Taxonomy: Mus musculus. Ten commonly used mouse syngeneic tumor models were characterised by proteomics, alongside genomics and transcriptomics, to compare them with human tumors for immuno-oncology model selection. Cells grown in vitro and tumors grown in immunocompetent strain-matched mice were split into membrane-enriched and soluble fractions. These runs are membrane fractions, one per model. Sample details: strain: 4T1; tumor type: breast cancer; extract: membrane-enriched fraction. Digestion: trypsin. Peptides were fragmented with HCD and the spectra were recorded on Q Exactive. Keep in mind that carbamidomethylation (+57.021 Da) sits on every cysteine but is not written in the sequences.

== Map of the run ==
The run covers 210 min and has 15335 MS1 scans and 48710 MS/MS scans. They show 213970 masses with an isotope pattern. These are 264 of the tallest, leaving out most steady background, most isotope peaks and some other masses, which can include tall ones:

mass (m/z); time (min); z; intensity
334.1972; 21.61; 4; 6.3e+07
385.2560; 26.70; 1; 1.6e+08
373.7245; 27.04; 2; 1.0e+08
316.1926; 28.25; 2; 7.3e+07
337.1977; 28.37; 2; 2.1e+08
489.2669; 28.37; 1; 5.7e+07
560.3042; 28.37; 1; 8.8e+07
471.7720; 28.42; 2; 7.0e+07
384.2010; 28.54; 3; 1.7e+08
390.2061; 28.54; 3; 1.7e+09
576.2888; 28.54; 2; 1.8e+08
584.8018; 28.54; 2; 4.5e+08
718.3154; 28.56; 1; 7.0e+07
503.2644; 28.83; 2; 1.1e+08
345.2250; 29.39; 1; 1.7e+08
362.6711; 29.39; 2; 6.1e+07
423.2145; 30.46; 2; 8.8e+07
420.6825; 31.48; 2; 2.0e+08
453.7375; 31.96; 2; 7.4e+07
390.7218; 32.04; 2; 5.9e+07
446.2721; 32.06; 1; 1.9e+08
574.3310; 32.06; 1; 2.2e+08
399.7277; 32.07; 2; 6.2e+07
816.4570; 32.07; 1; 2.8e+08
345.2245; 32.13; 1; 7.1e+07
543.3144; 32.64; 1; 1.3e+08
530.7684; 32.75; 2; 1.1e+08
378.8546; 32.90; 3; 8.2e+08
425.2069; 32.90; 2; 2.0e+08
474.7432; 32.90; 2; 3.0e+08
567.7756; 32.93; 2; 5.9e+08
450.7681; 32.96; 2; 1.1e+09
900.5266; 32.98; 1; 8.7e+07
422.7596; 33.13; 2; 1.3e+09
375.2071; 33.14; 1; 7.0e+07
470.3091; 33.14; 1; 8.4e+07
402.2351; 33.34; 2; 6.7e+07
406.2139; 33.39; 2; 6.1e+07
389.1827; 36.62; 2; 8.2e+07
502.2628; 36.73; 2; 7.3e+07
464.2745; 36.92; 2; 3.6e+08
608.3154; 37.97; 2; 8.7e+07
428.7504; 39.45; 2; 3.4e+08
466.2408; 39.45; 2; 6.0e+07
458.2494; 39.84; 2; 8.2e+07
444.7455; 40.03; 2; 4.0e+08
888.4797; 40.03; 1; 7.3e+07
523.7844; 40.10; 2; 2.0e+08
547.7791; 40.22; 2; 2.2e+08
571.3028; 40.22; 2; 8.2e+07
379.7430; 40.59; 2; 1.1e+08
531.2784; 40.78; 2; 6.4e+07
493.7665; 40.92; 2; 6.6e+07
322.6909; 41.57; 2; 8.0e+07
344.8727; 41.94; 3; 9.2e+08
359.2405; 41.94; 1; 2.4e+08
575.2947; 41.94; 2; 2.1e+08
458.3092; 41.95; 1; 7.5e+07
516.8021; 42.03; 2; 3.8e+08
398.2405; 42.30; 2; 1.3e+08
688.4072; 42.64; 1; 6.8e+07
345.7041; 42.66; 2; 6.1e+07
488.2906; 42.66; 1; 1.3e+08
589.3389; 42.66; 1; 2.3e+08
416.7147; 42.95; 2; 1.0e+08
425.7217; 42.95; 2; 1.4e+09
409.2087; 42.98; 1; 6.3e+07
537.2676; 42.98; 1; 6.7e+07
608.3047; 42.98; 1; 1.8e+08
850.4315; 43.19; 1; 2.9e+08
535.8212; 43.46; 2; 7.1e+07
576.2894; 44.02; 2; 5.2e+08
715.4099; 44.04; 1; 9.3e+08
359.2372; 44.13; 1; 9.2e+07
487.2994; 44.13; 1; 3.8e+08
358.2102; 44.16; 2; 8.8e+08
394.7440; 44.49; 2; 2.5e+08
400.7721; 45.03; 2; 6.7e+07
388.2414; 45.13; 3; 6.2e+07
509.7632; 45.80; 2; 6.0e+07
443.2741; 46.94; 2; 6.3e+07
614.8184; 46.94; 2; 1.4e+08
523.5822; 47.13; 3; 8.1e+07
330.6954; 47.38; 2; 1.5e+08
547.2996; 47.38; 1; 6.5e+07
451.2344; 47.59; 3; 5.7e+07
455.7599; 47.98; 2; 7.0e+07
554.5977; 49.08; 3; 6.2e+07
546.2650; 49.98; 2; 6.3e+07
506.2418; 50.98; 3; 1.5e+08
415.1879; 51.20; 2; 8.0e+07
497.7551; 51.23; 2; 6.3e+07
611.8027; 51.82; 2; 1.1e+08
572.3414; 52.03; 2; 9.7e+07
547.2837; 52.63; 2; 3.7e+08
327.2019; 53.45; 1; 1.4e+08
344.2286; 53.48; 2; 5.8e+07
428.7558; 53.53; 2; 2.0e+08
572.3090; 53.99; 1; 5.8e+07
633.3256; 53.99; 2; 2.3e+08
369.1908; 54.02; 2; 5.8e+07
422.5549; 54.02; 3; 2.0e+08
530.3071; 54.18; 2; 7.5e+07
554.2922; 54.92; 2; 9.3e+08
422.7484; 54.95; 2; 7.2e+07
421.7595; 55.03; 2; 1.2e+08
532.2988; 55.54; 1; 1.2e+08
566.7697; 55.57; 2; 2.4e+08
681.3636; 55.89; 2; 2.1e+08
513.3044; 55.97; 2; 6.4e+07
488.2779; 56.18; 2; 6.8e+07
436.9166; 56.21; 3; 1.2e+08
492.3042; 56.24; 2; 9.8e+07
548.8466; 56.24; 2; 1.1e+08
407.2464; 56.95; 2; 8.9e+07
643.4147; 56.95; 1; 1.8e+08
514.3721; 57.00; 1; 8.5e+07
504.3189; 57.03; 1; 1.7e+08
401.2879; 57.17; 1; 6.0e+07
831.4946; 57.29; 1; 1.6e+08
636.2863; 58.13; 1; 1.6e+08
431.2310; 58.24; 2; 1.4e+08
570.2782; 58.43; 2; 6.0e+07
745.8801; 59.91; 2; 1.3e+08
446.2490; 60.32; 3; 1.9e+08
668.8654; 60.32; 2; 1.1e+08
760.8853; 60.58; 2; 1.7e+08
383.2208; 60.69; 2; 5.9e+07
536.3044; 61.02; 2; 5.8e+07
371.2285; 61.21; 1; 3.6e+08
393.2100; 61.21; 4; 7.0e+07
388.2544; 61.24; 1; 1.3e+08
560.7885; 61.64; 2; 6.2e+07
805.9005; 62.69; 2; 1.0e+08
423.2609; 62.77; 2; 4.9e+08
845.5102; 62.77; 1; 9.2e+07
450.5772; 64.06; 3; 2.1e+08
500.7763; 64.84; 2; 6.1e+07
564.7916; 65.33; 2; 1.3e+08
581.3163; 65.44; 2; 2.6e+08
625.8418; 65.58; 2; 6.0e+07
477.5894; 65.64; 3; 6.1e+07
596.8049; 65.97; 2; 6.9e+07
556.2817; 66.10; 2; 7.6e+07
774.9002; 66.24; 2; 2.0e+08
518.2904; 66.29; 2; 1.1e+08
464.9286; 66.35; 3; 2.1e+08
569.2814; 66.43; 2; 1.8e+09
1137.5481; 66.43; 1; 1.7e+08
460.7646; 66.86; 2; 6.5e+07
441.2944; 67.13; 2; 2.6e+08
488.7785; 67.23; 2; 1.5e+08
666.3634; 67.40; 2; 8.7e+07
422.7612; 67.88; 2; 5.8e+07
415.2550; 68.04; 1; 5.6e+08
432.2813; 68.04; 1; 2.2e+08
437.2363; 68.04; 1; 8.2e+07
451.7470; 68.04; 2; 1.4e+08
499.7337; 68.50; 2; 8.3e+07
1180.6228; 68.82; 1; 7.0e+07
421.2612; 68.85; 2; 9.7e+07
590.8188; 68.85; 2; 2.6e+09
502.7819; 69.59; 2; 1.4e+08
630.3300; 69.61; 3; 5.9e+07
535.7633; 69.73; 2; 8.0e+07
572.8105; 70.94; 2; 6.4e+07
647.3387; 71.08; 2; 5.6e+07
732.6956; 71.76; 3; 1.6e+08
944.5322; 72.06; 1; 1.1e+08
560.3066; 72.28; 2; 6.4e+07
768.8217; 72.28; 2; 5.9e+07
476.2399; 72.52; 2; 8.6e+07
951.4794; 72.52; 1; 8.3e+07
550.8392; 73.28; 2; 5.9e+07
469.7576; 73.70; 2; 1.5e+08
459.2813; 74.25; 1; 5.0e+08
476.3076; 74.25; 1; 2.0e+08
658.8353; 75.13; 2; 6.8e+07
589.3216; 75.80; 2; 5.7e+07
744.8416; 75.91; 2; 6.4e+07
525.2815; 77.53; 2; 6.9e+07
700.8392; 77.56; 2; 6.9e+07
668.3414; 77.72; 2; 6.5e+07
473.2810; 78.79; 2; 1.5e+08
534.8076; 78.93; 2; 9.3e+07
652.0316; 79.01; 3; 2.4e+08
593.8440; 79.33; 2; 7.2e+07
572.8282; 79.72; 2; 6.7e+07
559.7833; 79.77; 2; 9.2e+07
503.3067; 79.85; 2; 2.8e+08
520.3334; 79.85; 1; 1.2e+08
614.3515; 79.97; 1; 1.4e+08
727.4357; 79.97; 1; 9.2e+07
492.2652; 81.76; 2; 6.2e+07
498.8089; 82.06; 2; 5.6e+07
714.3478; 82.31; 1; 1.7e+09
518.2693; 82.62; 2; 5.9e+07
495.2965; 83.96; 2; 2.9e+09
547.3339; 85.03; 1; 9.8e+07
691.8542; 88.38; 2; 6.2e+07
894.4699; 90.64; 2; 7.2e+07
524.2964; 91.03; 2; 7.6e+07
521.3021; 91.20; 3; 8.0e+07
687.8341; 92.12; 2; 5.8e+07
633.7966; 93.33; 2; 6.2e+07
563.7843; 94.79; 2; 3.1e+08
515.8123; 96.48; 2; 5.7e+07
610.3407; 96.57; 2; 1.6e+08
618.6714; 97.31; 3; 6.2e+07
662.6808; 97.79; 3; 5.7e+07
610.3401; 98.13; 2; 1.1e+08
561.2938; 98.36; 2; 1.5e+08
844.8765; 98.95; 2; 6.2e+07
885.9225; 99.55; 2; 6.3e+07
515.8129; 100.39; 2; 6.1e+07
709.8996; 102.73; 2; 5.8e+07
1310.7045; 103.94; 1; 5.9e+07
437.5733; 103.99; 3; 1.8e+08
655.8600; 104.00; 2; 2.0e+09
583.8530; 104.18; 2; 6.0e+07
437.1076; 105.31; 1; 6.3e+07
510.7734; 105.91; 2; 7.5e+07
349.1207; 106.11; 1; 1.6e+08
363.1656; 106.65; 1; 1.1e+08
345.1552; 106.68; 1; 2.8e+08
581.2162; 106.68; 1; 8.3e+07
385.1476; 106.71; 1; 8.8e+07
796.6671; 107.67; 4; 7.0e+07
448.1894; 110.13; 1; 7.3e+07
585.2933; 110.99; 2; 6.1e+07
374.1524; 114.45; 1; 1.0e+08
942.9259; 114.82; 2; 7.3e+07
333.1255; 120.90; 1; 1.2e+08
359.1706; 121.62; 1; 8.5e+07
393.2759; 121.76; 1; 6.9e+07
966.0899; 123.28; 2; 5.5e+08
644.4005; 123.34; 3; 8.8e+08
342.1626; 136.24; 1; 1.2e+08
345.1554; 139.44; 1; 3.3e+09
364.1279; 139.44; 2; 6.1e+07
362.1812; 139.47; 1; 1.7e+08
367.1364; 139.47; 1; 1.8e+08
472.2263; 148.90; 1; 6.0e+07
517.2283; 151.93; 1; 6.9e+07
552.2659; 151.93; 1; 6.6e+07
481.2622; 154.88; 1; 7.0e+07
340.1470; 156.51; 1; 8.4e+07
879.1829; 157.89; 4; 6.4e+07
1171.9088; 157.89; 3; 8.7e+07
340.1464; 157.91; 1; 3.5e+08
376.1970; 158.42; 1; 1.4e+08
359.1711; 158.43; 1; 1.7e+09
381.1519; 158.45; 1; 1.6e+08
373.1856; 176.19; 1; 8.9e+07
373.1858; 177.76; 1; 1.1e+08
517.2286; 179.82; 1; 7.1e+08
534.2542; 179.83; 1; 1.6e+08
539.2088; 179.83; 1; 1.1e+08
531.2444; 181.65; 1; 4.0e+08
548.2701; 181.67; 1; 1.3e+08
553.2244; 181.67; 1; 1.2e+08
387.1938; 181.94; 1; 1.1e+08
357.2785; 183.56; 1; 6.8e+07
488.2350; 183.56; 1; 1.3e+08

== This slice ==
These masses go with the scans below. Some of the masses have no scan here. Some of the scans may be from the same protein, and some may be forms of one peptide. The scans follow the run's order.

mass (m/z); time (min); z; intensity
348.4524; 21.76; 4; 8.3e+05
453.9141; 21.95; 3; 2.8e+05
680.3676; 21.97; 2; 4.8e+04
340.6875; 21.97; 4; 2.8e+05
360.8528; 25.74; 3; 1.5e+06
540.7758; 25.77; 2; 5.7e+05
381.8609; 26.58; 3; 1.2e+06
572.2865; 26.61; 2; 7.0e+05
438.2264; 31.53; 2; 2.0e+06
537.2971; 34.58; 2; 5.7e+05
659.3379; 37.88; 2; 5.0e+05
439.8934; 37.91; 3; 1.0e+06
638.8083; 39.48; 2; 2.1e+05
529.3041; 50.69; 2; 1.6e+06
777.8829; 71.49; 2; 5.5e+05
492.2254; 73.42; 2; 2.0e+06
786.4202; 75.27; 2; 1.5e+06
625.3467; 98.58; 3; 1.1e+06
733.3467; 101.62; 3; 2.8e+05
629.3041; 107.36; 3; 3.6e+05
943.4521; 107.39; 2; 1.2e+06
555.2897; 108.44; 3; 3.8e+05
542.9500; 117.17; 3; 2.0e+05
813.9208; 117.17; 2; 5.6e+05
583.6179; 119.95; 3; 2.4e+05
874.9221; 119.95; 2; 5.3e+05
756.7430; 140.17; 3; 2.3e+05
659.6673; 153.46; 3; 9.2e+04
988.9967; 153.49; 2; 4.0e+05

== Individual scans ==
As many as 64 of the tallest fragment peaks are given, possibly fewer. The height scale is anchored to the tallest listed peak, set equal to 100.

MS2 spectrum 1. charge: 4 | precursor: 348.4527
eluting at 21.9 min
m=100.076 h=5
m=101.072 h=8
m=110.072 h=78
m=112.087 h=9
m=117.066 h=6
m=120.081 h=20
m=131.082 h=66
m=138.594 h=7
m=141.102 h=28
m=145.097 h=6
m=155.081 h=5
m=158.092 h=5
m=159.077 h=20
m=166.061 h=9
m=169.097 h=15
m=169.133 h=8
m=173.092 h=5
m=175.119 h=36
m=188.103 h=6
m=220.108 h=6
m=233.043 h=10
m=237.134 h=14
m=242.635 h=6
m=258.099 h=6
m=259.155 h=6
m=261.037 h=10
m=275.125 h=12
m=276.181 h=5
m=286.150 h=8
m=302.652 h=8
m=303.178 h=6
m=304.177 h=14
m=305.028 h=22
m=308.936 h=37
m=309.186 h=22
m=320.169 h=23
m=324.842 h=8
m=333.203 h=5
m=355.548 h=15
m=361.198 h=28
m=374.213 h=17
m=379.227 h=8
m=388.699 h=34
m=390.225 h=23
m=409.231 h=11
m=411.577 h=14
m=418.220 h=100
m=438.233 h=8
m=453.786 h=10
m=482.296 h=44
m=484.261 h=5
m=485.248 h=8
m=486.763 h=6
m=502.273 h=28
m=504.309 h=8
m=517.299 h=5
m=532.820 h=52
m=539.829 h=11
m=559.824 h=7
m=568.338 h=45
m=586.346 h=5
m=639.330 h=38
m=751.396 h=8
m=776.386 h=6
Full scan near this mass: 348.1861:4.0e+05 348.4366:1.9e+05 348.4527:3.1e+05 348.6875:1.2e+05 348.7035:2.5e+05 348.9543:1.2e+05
Peptide call: unassigned
Several fragments fit a peptide of similar m/z: RFGGPVHHQAQR (4+, m/z 348.19): y1 = 175.119; y2 = 303.178; b2 = 304.177; b3 = 361.198; y3 = 374.213; b4 = 418.220; y4 = 502.273; y5 = 639.330; b7 = 751.396; y6 = 776.386

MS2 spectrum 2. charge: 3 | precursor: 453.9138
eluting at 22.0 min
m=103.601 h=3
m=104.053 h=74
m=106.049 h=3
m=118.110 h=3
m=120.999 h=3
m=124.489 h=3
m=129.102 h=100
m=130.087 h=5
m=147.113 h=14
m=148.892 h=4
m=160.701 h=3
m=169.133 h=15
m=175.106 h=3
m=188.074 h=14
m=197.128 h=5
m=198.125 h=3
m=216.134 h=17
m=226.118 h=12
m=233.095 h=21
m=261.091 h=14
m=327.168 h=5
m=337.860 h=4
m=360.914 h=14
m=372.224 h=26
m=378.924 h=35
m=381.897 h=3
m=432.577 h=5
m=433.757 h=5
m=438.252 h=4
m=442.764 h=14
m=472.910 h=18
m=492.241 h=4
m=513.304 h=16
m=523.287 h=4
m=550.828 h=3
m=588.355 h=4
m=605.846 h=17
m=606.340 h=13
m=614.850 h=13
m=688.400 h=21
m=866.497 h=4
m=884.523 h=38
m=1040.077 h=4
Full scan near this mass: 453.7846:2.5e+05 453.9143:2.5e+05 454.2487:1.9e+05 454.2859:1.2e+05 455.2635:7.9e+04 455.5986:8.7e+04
Peptide call: MESKPVTSKPQK (prob. 90%)
Peak labels: Imm-M = 104.053; y1-H2O = 129.102; y1-NH3 = 130.087; y1 = 147.113; internal PV-CO = 169.133; internal PV = 197.128; internal PQ-CO = 198.125; internal SK = 216.134; internal PQ = 226.118; a2 = 233.095; b2 = 261.091; y3 = 372.224; y8-H2O++ = 433.757; y8++ = 442.764; internal PVTSK = 513.304; y11-H2O++ = 605.846; y11-NH3++ = 606.340; y11++ = 614.850; y6 = 688.400; y8 = 884.523

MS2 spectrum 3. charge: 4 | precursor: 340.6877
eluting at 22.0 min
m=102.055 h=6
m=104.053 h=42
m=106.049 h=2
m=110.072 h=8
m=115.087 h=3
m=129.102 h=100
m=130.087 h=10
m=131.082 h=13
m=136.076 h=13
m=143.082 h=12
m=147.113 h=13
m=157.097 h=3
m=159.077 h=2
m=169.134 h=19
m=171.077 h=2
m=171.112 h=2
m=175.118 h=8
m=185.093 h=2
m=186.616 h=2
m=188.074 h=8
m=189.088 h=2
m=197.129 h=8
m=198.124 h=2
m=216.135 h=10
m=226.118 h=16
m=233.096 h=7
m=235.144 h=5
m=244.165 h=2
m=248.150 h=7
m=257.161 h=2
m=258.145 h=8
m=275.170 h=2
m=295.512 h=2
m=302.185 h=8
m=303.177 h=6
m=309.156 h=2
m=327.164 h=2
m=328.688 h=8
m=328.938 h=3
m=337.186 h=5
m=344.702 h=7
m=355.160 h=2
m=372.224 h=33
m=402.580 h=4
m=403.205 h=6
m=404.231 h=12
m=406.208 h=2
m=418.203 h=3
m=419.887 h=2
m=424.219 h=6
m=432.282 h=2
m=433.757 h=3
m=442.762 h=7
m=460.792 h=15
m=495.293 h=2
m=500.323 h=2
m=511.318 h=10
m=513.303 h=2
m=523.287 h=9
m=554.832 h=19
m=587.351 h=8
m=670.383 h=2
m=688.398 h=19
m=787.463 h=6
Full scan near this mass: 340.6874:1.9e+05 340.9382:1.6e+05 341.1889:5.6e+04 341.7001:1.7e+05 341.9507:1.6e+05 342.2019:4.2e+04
Same neutral mass as scan 2, in a different charge state and at about the same time. Shared peaks include that scan's y1, y3, y6 and y8++.
Peptide call: MESKPVTSKPQK (prob. 99%)
Peak labels: Imm-E = 102.055; Imm-M = 104.053; y1-H2O = 129.102; y1-NH3 = 130.087; y1 = 147.113; y3++ = 186.616; a2 = 233.096; y2-H2O = 257.161; y2-NH3 = 258.145; y2 = 275.170; y8+++ = 295.512; y6++ = 344.702; y3 = 372.224; y8-H2O++ = 433.757; y8++ = 442.762; y4 = 500.323; internal PVTSK = 513.303; y5 = 587.351; y6-H2O = 670.383; y6 = 688.398; y7 = 787.463

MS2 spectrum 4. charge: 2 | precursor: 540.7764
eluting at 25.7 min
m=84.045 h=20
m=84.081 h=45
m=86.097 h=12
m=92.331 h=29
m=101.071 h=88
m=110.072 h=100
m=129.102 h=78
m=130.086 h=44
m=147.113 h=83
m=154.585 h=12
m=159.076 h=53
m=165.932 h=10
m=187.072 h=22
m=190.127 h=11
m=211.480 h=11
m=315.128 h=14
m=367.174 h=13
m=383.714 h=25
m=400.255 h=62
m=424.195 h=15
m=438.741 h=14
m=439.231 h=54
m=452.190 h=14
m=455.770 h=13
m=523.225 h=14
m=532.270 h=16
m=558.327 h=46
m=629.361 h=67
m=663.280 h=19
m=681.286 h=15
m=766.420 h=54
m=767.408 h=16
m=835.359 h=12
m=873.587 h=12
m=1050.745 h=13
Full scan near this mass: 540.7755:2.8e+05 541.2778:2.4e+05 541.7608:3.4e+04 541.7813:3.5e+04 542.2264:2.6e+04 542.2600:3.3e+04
Peptide call: DAQHASAPGVK (prob. 99%)
Peak labels: Imm-Q-NH3 = 84.045; Imm-K-NH3 = 84.081; Imm-Q = 101.071; Imm-H = 110.072; y1-H2O = 129.102; y1-NH3 = 130.086; y1 = 147.113; a2 = 159.076; b2 = 187.072; b3 = 315.128; internal HASA = 367.174; y8++ = 383.714; y4 = 400.255; a4 = 424.195; y9-H2O++ = 438.741; y9-NH3++ = 439.231; b4 = 452.190; b5 = 523.225; y6 = 558.327; y7 = 629.361; b7-H2O = 663.280; b7 = 681.286; y8 = 766.420; b9 = 835.359

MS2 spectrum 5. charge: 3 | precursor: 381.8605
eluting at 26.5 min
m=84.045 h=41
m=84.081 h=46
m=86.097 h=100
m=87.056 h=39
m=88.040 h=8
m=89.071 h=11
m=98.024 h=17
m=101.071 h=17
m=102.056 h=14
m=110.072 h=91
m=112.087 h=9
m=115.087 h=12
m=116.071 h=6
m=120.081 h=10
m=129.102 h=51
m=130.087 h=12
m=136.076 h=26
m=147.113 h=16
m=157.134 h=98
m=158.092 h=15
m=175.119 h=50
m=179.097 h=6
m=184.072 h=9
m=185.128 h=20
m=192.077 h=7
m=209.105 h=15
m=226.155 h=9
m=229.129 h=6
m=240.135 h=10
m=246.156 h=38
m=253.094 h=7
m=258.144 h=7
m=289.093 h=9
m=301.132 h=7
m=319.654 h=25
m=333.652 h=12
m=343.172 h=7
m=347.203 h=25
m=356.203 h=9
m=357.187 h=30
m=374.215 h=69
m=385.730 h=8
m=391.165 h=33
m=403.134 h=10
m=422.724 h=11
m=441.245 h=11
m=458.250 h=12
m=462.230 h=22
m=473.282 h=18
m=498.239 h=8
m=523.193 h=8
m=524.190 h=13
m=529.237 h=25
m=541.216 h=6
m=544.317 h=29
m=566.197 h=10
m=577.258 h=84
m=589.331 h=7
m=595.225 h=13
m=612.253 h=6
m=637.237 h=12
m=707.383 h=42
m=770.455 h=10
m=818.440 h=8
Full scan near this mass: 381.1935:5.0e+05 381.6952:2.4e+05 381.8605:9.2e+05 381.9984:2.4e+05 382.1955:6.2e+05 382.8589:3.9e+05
Peptide call: NNAHYAVQAR (prob. 99%)
Peak labels: Imm-Q-NH3 = 84.045; a1 = 87.056; Imm-Q = 101.071; Imm-H = 110.072; Imm-R-NH3 = 112.087; Imm-Y = 136.076; y1-NH3 = 158.092; y1 = 175.119; y3-NH3++ = 179.097; y2-NH3 = 229.129; y2 = 246.156; y3-H2O = 356.203; y3-NH3 = 357.187; y3 = 374.215; y7++ = 422.724; y4 = 473.282; y5 = 544.317; y6 = 707.383

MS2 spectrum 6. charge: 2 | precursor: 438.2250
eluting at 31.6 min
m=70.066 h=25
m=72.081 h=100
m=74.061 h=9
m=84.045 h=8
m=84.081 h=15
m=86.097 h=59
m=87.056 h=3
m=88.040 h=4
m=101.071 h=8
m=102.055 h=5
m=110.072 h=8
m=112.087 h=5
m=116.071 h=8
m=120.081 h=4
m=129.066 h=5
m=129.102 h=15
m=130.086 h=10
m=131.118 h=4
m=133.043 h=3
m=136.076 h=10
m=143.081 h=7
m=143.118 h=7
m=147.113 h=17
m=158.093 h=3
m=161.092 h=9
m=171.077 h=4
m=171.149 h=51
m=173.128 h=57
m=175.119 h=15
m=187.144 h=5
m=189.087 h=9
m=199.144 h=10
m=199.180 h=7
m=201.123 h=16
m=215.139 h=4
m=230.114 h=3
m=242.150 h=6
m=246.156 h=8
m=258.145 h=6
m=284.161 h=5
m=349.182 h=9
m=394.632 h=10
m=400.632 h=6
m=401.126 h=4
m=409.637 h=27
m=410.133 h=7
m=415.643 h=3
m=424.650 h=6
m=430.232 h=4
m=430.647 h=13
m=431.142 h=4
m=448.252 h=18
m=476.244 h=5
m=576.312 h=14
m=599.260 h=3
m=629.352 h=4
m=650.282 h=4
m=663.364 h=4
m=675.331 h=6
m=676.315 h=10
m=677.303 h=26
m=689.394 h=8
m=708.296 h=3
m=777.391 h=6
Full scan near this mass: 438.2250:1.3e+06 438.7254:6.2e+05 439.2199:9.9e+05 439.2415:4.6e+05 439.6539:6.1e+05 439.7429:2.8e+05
Peptide call: VVGNMEAR (prob. 85%)
Peak labels: Imm-V = 72.081; Imm-E-H2O = 84.045; Imm-N = 87.056; Imm-E = 102.055; Imm-R-NH3 = 112.087; y1-NH3 = 158.093; a2 = 171.149; y1 = 175.119; b2 = 199.144; y2 = 246.156; y6 = 677.303

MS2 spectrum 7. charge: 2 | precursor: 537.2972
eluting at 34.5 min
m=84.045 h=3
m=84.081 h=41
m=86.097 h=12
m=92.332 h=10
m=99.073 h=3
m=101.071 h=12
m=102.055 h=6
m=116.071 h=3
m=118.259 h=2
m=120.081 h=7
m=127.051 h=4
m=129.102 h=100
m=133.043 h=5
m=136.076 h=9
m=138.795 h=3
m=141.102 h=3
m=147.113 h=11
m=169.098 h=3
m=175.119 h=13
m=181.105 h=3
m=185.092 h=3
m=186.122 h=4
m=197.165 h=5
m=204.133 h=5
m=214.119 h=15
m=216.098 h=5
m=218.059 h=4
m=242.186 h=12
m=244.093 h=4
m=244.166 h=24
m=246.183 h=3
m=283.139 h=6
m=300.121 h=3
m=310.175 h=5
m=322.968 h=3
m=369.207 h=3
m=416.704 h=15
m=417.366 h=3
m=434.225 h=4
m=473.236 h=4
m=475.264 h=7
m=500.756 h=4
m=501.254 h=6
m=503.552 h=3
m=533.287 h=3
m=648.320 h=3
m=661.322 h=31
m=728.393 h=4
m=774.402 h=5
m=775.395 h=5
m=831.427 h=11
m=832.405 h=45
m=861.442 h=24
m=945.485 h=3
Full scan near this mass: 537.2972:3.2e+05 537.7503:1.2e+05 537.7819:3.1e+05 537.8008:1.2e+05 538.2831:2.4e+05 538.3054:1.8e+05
Peptide call: KLPSDVTEGK (prob. 99%)
Peak labels: Imm-E-H2O = 84.045; Imm-K-NH3 = 84.081; Imm-L/I = 86.097; Imm-E = 102.055; y1-H2O = 129.102; y1 = 147.113; y2-H2O = 186.122; y2 = 204.133; b2 = 242.186; internal PSD = 300.121; y8++ = 416.704; y4 = 434.225; y5 = 533.287; y6 = 648.320; y8 = 832.405; y9 = 945.485

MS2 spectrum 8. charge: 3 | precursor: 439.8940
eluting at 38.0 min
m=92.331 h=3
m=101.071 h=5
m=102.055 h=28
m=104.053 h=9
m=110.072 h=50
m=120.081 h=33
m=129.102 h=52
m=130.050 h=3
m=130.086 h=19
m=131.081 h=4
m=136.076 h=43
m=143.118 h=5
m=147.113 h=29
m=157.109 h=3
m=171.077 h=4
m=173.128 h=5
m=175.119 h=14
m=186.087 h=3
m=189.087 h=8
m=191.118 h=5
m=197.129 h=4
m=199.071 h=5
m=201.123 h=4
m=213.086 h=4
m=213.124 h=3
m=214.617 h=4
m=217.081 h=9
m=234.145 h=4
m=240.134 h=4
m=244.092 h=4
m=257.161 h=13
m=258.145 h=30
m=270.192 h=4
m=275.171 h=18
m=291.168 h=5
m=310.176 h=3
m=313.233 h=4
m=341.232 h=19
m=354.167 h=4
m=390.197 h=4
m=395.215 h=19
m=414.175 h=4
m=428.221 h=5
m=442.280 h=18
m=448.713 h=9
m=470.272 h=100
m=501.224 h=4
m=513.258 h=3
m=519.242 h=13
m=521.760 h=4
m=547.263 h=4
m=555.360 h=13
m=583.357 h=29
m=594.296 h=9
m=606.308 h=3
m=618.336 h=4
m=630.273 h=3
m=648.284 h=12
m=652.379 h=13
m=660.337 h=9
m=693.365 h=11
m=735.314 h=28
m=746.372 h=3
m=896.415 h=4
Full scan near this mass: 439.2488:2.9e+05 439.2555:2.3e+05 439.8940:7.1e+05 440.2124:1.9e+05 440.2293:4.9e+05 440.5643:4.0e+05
Peptide call: RIAELSEEDQK (prob. 99%)
Peak labels: Imm-Q = 101.071; Imm-E = 102.055; y1-H2O = 129.102; y1-NH3 = 130.086; y1 = 147.113; internal LS-CO = 173.128; internal SE-CO = 189.087; internal SE-H2O = 199.071; internal LS = 201.123; internal SE = 217.081; internal DQ = 244.092; y2-H2O = 257.161; y2-NH3 = 258.145; b2 = 270.192; y2 = 275.171; a3 = 313.233; b3 = 341.232; y3 = 390.197; a4 = 442.280; b4 = 470.272; y4 = 519.242; a5 = 555.360; b5 = 583.357; y5-H2O = 630.273; y5 = 648.284; b6-H2O = 652.379; y6 = 735.314

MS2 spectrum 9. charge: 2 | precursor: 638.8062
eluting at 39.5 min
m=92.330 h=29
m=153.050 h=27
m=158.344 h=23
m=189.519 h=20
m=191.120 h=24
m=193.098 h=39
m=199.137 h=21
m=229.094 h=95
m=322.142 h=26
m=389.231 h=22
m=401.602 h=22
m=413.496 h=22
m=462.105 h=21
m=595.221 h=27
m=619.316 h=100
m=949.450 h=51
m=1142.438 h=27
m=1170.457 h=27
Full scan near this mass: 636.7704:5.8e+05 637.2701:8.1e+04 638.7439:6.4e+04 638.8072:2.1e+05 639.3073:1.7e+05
Peptide call: NGGVCAVASNTAR (prob. 90%)
Peak labels: b3 = 229.094; y6 = 619.316; y9 = 949.450

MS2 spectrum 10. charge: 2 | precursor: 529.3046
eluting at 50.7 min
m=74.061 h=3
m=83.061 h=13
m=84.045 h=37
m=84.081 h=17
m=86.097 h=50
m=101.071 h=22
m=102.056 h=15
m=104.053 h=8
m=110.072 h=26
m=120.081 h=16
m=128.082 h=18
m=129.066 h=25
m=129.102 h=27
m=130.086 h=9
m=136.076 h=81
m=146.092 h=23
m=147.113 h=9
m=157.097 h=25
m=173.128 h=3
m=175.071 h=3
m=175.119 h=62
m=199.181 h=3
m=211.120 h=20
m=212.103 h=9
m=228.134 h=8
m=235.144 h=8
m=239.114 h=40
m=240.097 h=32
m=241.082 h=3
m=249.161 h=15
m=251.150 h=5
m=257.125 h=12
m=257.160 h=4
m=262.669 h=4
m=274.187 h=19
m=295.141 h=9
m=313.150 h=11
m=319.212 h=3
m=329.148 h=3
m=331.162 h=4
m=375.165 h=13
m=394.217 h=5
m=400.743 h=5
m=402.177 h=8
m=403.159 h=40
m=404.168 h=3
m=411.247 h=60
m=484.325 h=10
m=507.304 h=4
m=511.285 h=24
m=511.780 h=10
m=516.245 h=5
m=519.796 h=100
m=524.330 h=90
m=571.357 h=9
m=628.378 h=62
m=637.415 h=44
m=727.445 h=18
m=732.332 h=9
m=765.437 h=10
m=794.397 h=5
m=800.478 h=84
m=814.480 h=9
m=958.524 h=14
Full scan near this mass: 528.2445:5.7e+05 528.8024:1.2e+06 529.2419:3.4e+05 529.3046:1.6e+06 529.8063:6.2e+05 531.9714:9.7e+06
Peptide call: VGSSVGSPIVR (prob. 99%)
Peak labels: Imm-L/I = 86.097; a2 = 129.102; b2 = 157.097; y1 = 175.119; y2-NH3 = 257.160; y2 = 274.187; b4-H2O = 313.150; b4 = 331.162; y4 = 484.325; y5 = 571.357; y6 = 628.378; y7 = 727.445; y8 = 814.480; y10 = 958.524
Probable second peptide in the scan: QQYILHVR (2+, m/z 528.80): b2 = 257.125; y3 = 411.247; y4 = 524.330; y5 = 637.415; y6 = 800.478

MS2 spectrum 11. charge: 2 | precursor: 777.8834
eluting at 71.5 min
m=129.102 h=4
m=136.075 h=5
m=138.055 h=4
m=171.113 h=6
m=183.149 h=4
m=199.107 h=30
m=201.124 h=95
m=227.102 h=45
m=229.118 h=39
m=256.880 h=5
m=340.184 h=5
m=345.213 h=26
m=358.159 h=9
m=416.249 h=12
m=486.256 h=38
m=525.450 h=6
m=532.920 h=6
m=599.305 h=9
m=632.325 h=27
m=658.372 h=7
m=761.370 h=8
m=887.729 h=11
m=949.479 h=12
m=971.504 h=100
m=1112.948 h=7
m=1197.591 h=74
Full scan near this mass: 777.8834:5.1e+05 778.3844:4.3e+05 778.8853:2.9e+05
Peptide call: DIEPEPLESEAPTK (prob. 99%)
Peak labels: y1-H2O = 129.102; internal PT-CO = 171.113; internal PT = 199.107; a2 = 201.124; internal EP = 227.102; b2 = 229.118; internal IEP = 340.184; y3 = 345.213; b3 = 358.159; y4 = 416.249; y9++ = 486.256; y11++ = 599.305; y6 = 632.325; y7 = 761.370; y9 = 971.504; y11 = 1197.591

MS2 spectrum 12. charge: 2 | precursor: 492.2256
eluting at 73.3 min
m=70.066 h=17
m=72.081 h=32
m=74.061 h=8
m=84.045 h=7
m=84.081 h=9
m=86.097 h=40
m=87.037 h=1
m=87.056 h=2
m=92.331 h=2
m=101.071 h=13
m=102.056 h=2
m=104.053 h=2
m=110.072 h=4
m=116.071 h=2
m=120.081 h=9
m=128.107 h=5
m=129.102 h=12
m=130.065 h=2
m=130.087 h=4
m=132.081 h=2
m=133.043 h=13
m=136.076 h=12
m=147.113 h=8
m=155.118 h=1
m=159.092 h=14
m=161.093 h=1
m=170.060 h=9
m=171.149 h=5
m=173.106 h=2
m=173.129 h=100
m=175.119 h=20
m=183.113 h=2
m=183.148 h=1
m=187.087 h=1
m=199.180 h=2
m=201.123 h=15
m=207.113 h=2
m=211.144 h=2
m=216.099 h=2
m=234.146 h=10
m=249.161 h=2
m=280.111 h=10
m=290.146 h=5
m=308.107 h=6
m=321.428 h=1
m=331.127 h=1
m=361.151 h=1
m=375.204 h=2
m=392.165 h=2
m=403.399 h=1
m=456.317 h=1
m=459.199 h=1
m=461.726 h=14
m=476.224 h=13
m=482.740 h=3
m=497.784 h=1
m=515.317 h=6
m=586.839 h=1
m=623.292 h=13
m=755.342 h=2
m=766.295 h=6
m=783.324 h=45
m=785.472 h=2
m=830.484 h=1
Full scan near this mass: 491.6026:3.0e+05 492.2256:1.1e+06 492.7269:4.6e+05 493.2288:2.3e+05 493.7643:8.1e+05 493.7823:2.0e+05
Peptide call: TVCFWDR (prob. 98%)
Peak labels: Imm-V = 72.081; a1 = 74.061; Imm-F = 120.081; Imm-C(cam) = 133.043; Imm-W = 159.092; a2 = 173.129; y1 = 175.119; b2-H2O = 183.113; b2 = 201.123; internal CF-CO = 280.111; y2 = 290.146; internal CF = 308.107; b3 = 361.151; y5++ = 392.165; y3-NH3 = 459.199; y3 = 476.224; y4 = 623.292; y5-NH3 = 766.295; y5 = 783.324

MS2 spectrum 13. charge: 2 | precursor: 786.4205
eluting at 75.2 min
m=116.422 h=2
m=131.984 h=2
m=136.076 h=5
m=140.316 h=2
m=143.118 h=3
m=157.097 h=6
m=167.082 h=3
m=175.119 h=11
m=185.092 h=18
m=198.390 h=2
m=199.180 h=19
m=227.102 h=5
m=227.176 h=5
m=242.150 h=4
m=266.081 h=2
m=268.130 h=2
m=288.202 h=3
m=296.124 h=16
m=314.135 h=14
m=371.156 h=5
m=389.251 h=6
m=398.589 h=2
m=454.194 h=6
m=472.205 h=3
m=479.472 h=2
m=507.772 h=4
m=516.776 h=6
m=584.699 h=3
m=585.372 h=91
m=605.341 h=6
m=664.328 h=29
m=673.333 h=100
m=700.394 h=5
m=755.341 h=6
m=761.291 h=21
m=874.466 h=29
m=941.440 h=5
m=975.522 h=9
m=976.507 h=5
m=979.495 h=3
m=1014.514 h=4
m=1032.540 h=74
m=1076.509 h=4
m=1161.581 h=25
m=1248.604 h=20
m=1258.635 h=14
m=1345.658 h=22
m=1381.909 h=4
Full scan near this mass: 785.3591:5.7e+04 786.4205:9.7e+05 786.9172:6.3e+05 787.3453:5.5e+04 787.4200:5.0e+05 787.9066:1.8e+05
Peptide call: LLPSEGTSSDPVTLR (prob. 99%)
Peak labels: internal PS-CO = 157.097; internal PS-H2O = 167.082; y1 = 175.119; internal PS = 185.092; a2 = 199.180; b2 = 227.176; y2 = 288.202; internal PSE-H2O = 296.124; internal PSE = 314.135; internal PSEG = 371.156; y3 = 389.251; internal PSEGT = 472.205; y10-H2O++ = 507.772; y10++ = 516.776; y5 = 585.372; y13-H2O++ = 664.328; y13++ = 673.333; y6 = 700.394; y8 = 874.466; y9 = 975.522; y10-H2O = 1014.514; y10 = 1032.540; y11 = 1161.581; y12 = 1248.604; y13 = 1345.658

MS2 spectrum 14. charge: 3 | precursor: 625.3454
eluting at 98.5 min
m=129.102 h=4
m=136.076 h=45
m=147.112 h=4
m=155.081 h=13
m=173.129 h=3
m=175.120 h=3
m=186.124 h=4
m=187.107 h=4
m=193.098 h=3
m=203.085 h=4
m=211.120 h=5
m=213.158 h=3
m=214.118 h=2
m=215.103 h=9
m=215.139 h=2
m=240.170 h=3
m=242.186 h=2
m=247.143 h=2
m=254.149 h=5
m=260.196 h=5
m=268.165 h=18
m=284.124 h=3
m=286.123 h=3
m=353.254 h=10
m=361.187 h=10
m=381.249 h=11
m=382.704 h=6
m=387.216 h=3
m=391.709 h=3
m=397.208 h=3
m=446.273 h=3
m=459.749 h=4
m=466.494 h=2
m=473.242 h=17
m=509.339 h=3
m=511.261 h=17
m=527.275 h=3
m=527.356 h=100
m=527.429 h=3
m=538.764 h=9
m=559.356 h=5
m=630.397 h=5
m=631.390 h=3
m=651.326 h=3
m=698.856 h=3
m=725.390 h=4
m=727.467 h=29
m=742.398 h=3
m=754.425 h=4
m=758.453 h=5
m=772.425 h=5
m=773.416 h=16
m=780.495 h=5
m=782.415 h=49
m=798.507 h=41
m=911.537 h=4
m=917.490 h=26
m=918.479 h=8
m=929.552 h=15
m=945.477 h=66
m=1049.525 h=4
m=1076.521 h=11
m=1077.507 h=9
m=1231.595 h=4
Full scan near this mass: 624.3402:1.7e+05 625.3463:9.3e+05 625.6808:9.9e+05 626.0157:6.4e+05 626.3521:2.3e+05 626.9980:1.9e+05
Peptide call: ARPGEITGYMATVPGLLK (prob. 99%)
Peak labels: y1-H2O = 129.102; Imm-Y = 136.076; y1 = 147.112; internal PG = 155.081; internal MA = 203.085; b2-NH3 = 211.120; internal IT = 215.139; y2-H2O = 242.186; internal VPG = 254.149; y2 = 260.196; internal PGL = 268.165; internal PGE = 284.124; internal PGLL = 381.249; b8-H2O++ = 382.704; b8++ = 391.709; internal PGEI = 397.208; b9++ = 473.242; b5 = 511.261; y5 = 527.356; b10++ = 538.764; b7 = 725.390; y7 = 727.467; y8-H2O = 780.495; b8 = 782.415; y8 = 798.507; y9-H2O = 911.537; y9 = 929.552; b9 = 945.477; b10 = 1076.521

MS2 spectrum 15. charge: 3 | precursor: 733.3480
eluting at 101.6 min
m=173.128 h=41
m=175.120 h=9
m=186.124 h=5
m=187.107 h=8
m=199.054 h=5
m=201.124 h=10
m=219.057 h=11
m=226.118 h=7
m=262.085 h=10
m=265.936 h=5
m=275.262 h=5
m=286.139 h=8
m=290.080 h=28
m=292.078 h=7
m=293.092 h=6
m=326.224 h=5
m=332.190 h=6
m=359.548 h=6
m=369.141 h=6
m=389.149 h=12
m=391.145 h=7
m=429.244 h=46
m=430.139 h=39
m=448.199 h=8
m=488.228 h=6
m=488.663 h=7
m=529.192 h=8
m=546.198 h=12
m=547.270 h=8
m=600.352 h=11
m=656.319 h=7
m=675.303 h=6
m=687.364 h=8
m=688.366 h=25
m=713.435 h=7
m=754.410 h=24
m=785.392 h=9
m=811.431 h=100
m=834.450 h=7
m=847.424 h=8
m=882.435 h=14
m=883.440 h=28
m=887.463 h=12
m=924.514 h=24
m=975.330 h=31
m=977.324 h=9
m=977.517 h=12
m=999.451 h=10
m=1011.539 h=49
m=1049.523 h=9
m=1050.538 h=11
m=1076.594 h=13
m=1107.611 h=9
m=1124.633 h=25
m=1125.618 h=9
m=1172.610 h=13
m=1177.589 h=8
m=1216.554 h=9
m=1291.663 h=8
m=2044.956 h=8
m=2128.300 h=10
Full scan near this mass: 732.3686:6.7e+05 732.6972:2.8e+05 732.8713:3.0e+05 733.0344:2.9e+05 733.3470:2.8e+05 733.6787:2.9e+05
Peptide call: QQECPGCDVLSLGTYTTIR (prob. 90%)
Peak labels: y1 = 175.120; y3-H2O++ = 186.124; b3-NH3 = 369.141; internal PGCD = 430.139; b4 = 546.198; y6 = 754.410; y7 = 811.431; y8 = 924.514; b8 = 975.330; y9 = 1011.539; y10-NH3 = 1107.611; y10 = 1124.633

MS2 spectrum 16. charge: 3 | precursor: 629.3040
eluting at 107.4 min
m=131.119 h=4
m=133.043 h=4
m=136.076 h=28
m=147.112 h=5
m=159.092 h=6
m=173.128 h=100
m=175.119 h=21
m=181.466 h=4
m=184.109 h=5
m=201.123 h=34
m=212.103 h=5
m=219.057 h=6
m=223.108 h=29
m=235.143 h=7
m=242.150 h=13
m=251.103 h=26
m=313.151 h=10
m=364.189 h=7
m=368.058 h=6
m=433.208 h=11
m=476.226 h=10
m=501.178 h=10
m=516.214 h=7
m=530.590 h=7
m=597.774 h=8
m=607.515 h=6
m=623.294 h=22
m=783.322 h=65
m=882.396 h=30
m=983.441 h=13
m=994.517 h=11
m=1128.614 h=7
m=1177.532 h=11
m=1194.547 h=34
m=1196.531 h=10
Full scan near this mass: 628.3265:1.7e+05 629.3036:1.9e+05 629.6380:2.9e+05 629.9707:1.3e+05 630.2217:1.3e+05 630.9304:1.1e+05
Relative to scan 12, this peptide measures about 902.45 Da heavier. Shared peaks include that scan's y1, y3, y4 and y5.
Peptide call: SISYIQPNTVCFWDR (prob. 99%)
Peak labels: Imm-C(cam) = 133.043; Imm-Y = 136.076; Imm-W = 159.092; a2 = 173.128; y1 = 175.119; internal PN-CO = 184.109; b2 = 201.123; internal PN = 212.103; internal SY-CO = 223.108; internal IQ = 242.150; internal SY = 251.103; internal PNT = 313.151; internal ISY = 364.189; b4-H2O = 433.208; y3 = 476.226; y9++ = 597.774; y4 = 623.294; y5 = 783.322; y6 = 882.396; y7 = 983.441; y9 = 1194.547

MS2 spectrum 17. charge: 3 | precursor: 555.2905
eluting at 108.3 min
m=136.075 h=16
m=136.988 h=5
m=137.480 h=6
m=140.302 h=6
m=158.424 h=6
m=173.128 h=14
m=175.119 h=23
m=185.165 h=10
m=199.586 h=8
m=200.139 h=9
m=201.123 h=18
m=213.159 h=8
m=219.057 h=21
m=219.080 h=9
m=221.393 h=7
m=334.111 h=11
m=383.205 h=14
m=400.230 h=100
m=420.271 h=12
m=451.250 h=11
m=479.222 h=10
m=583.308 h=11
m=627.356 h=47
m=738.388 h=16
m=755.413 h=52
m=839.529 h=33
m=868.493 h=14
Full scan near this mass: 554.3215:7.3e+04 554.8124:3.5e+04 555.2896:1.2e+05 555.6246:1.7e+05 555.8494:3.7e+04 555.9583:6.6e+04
Peptide call: MSDVYSILQNIPQR (prob. 99%)
Peak labels: Imm-Y = 136.075; internal SI-CO = 173.128; y1 = 175.119; internal SI = 201.123; b2 = 219.080; y3-NH3 = 383.205; y3 = 400.230; y5 = 627.356; y6-NH3 = 738.388; y6 = 755.413; y7 = 868.493

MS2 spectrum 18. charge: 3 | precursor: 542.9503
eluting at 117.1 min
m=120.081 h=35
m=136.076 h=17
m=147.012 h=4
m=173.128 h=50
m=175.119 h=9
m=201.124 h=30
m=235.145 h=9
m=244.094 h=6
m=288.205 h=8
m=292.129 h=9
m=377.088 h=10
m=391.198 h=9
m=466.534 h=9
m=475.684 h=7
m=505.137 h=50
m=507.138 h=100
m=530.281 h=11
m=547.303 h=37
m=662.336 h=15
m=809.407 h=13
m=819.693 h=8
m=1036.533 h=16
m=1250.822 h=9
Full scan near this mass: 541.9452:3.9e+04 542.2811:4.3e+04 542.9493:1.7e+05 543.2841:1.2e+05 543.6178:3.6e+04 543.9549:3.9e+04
Peptide call: SLVYQLNFDQMLR (prob. 99%)
Peak labels: Imm-F = 120.081; Imm-Y = 136.076; a2 = 173.128; y1 = 175.119; b2 = 201.124; internal DQ = 244.094; y2 = 288.205; internal YQ = 292.129; internal VYQ = 391.198; y4-NH3 = 530.281; y4 = 547.303; y5 = 662.336; y6 = 809.407; y8 = 1036.533

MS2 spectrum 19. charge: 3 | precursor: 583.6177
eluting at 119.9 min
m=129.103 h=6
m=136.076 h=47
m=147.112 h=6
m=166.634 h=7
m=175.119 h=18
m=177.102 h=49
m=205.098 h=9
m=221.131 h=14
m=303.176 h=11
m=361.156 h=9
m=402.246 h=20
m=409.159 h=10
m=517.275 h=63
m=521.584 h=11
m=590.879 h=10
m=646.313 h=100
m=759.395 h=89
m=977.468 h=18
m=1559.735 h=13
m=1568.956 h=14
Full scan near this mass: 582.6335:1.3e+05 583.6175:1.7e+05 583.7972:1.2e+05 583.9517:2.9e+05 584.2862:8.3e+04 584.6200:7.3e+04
Peptide call: GFGYVTFSMLEDVQR (prob. 99%)
Peak labels: Imm-Y = 136.076; y1 = 175.119; a2 = 177.102; b2 = 205.098; y2 = 303.176; y3 = 402.246; y4 = 517.275; y5 = 646.313; y6 = 759.395; y8 = 977.468

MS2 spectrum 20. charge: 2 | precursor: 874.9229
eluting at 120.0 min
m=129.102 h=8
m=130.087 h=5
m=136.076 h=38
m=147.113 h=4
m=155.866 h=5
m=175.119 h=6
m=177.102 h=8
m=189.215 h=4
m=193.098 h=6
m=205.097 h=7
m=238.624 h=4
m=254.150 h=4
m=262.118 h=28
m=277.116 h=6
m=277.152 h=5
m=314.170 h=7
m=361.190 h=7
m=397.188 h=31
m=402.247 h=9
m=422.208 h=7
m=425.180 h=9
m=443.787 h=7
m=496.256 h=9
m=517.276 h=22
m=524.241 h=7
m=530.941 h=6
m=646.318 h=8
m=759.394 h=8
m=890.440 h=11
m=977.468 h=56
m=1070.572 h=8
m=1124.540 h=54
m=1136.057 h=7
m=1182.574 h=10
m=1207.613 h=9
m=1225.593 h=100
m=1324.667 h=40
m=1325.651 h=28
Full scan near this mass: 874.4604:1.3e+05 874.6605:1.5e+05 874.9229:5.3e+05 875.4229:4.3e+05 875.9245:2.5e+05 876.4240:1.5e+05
Same neutral mass as scan 19, in a different charge state and at about the same time. The peaks in common include scan 19's b2, y1, y3, y4, y5, y6 and y8.
Peptide call: GFGYVTFSMLEDVQR (prob. 99%)
Peak labels: Imm-Y = 136.076; y1 = 175.119; a2 = 177.102; b2 = 205.097; b3 = 262.118; a4 = 397.188; y3 = 402.247; b4 = 425.180; a5 = 496.256; y4 = 517.276; b5 = 524.241; y5 = 646.318; y6 = 759.394; y7 = 890.440; y8 = 977.468; y9 = 1124.540; y10 = 1225.593; y11 = 1324.667

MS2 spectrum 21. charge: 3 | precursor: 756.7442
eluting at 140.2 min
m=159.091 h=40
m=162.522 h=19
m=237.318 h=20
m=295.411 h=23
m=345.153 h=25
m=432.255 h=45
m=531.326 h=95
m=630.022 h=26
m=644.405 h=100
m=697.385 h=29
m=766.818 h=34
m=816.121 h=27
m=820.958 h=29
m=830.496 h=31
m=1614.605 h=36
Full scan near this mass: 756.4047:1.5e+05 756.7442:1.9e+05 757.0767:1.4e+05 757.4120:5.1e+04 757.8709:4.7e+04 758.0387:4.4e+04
Peptide call: DGRLWAGDQILEVNGIDLRK (prob. 60%); EGLGGGLIGPQELDTWLVGTVR at M+1 (prob. 15%)
Different peptides fit this precursor.
Peak labels for the leading candidate: Imm-W = 159.091; y4 = 531.326; y5 = 644.405; y15++ = 820.958

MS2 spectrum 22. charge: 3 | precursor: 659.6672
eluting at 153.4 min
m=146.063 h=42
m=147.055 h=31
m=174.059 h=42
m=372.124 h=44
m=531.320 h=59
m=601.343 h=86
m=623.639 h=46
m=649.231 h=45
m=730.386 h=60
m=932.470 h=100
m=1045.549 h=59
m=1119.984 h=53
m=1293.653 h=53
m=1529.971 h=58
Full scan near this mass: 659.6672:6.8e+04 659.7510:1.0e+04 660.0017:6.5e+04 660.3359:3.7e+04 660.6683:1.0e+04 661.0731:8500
Peptide call: [Acetyl]-MESTLSAGIIMAEALQNR (prob. 90%)
Peak labels: a1 = 146.063; b1 = 174.059; b3-H2O = 372.124; y5 = 601.343; y6 = 730.386; y8 = 932.470; y9 = 1045.549

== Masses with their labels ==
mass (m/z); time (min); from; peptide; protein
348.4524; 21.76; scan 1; unassigned; -
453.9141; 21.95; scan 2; MESKPVTSKPQK; Rbm28
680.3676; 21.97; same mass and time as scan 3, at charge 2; MESKPVTSKPQK; Rbm28
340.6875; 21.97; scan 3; MESKPVTSKPQK; Rbm28
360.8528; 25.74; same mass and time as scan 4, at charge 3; DAQHASAPGVK; Rbm28
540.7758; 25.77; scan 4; DAQHASAPGVK; Rbm28
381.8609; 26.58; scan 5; NNAHYAVQAR; Gtpbp4
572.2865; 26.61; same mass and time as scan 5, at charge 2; NNAHYAVQAR; Gtpbp4
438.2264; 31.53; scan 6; VVGNMEAR; Amfr
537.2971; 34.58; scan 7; KLPSDVTEGK; Rbm28
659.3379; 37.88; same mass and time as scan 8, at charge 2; RIAELSEEDQK; Gtpbp4
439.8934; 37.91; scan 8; RIAELSEEDQK; Gtpbp4
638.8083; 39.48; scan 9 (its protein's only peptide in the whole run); NGGVCAVASNTAR; Notch1 (rests on one peptide)
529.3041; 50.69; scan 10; VGSSVGSPIVR; Tmem79
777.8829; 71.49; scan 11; DIEPEPLESEAPTK; Tmem79
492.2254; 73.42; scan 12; TVCFWDR; Myadm
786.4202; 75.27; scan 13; LLPSEGTSSDPVTLR; Amfr
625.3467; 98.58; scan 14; ARPGEITGYMATVPGLLK; Myadm
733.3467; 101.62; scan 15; QQECPGCDVLSLGTYTTIR; Mgat2
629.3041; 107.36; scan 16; SISYIQPNTVCFWDR; Myadm
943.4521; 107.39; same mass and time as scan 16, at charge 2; SISYIQPNTVCFWDR; Myadm
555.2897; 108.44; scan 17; MSDVYSILQNIPQR; Ext2
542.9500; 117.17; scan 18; SLVYQLNFDQMLR; Mgat2
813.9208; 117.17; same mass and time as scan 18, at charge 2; SLVYQLNFDQMLR; Mgat2
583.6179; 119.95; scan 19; GFGYVTFSMLEDVQR; Rbm28
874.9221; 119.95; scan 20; GFGYVTFSMLEDVQR; Rbm28
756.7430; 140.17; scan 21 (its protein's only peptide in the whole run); DGRLWAGDQILEVNGIDLRK (uncertain); Mpdz, if the peptide is right (rests on one peptide)
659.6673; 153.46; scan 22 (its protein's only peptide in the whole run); [Acetyl]-MESTLSAGIIMAEALQNR; G6pc3 (rests on one peptide)
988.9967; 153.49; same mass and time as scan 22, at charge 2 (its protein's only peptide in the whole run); [Acetyl]-MESTLSAGIIMAEALQNR; G6pc3 (rests on one peptide)

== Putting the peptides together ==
- Scans 2, 3, 4, 7, 19 and 20: 4 peptides of RNA-binding protein 28 (Rbm28, Q8CGC6). These scans cover residues 46-60, 197-207, 316-325 and 589-600 of its 750 residues.
- Scans 5 and 8: 2 peptides of GTP-binding protein 4 (Gtpbp4, Q99ME9). These scans cover residues 295-305 and 535-544 of its 634 residues.
- Scans 6 and 13: 2 peptides of E3 ubiquitin-protein ligase AMFR (Amfr, Q9R049). These scans cover residues 318-325 and 611-625 of its 643 residues.
- Scans 10 and 11: 2 peptides of Transmembrane protein 79 (Tmem79, Q9D709). These scans cover residues 46-56 and 93-106 of its 391 residues.
- Scans 12, 14 and 16: 3 peptides of Myeloid-associated differentiation marker (Myadm, O35682). These scans cover residues 154-171 and 276-290 of its 320 residues.
- Scans 15 and 18: 2 peptides of Alpha-1,6-mannosyl-glycoprotein 2-beta-N-acetylglucosaminyltransferase (Mgat2, Q921V5). These scans cover residues 88-100 and 275-293 of its 442 residues.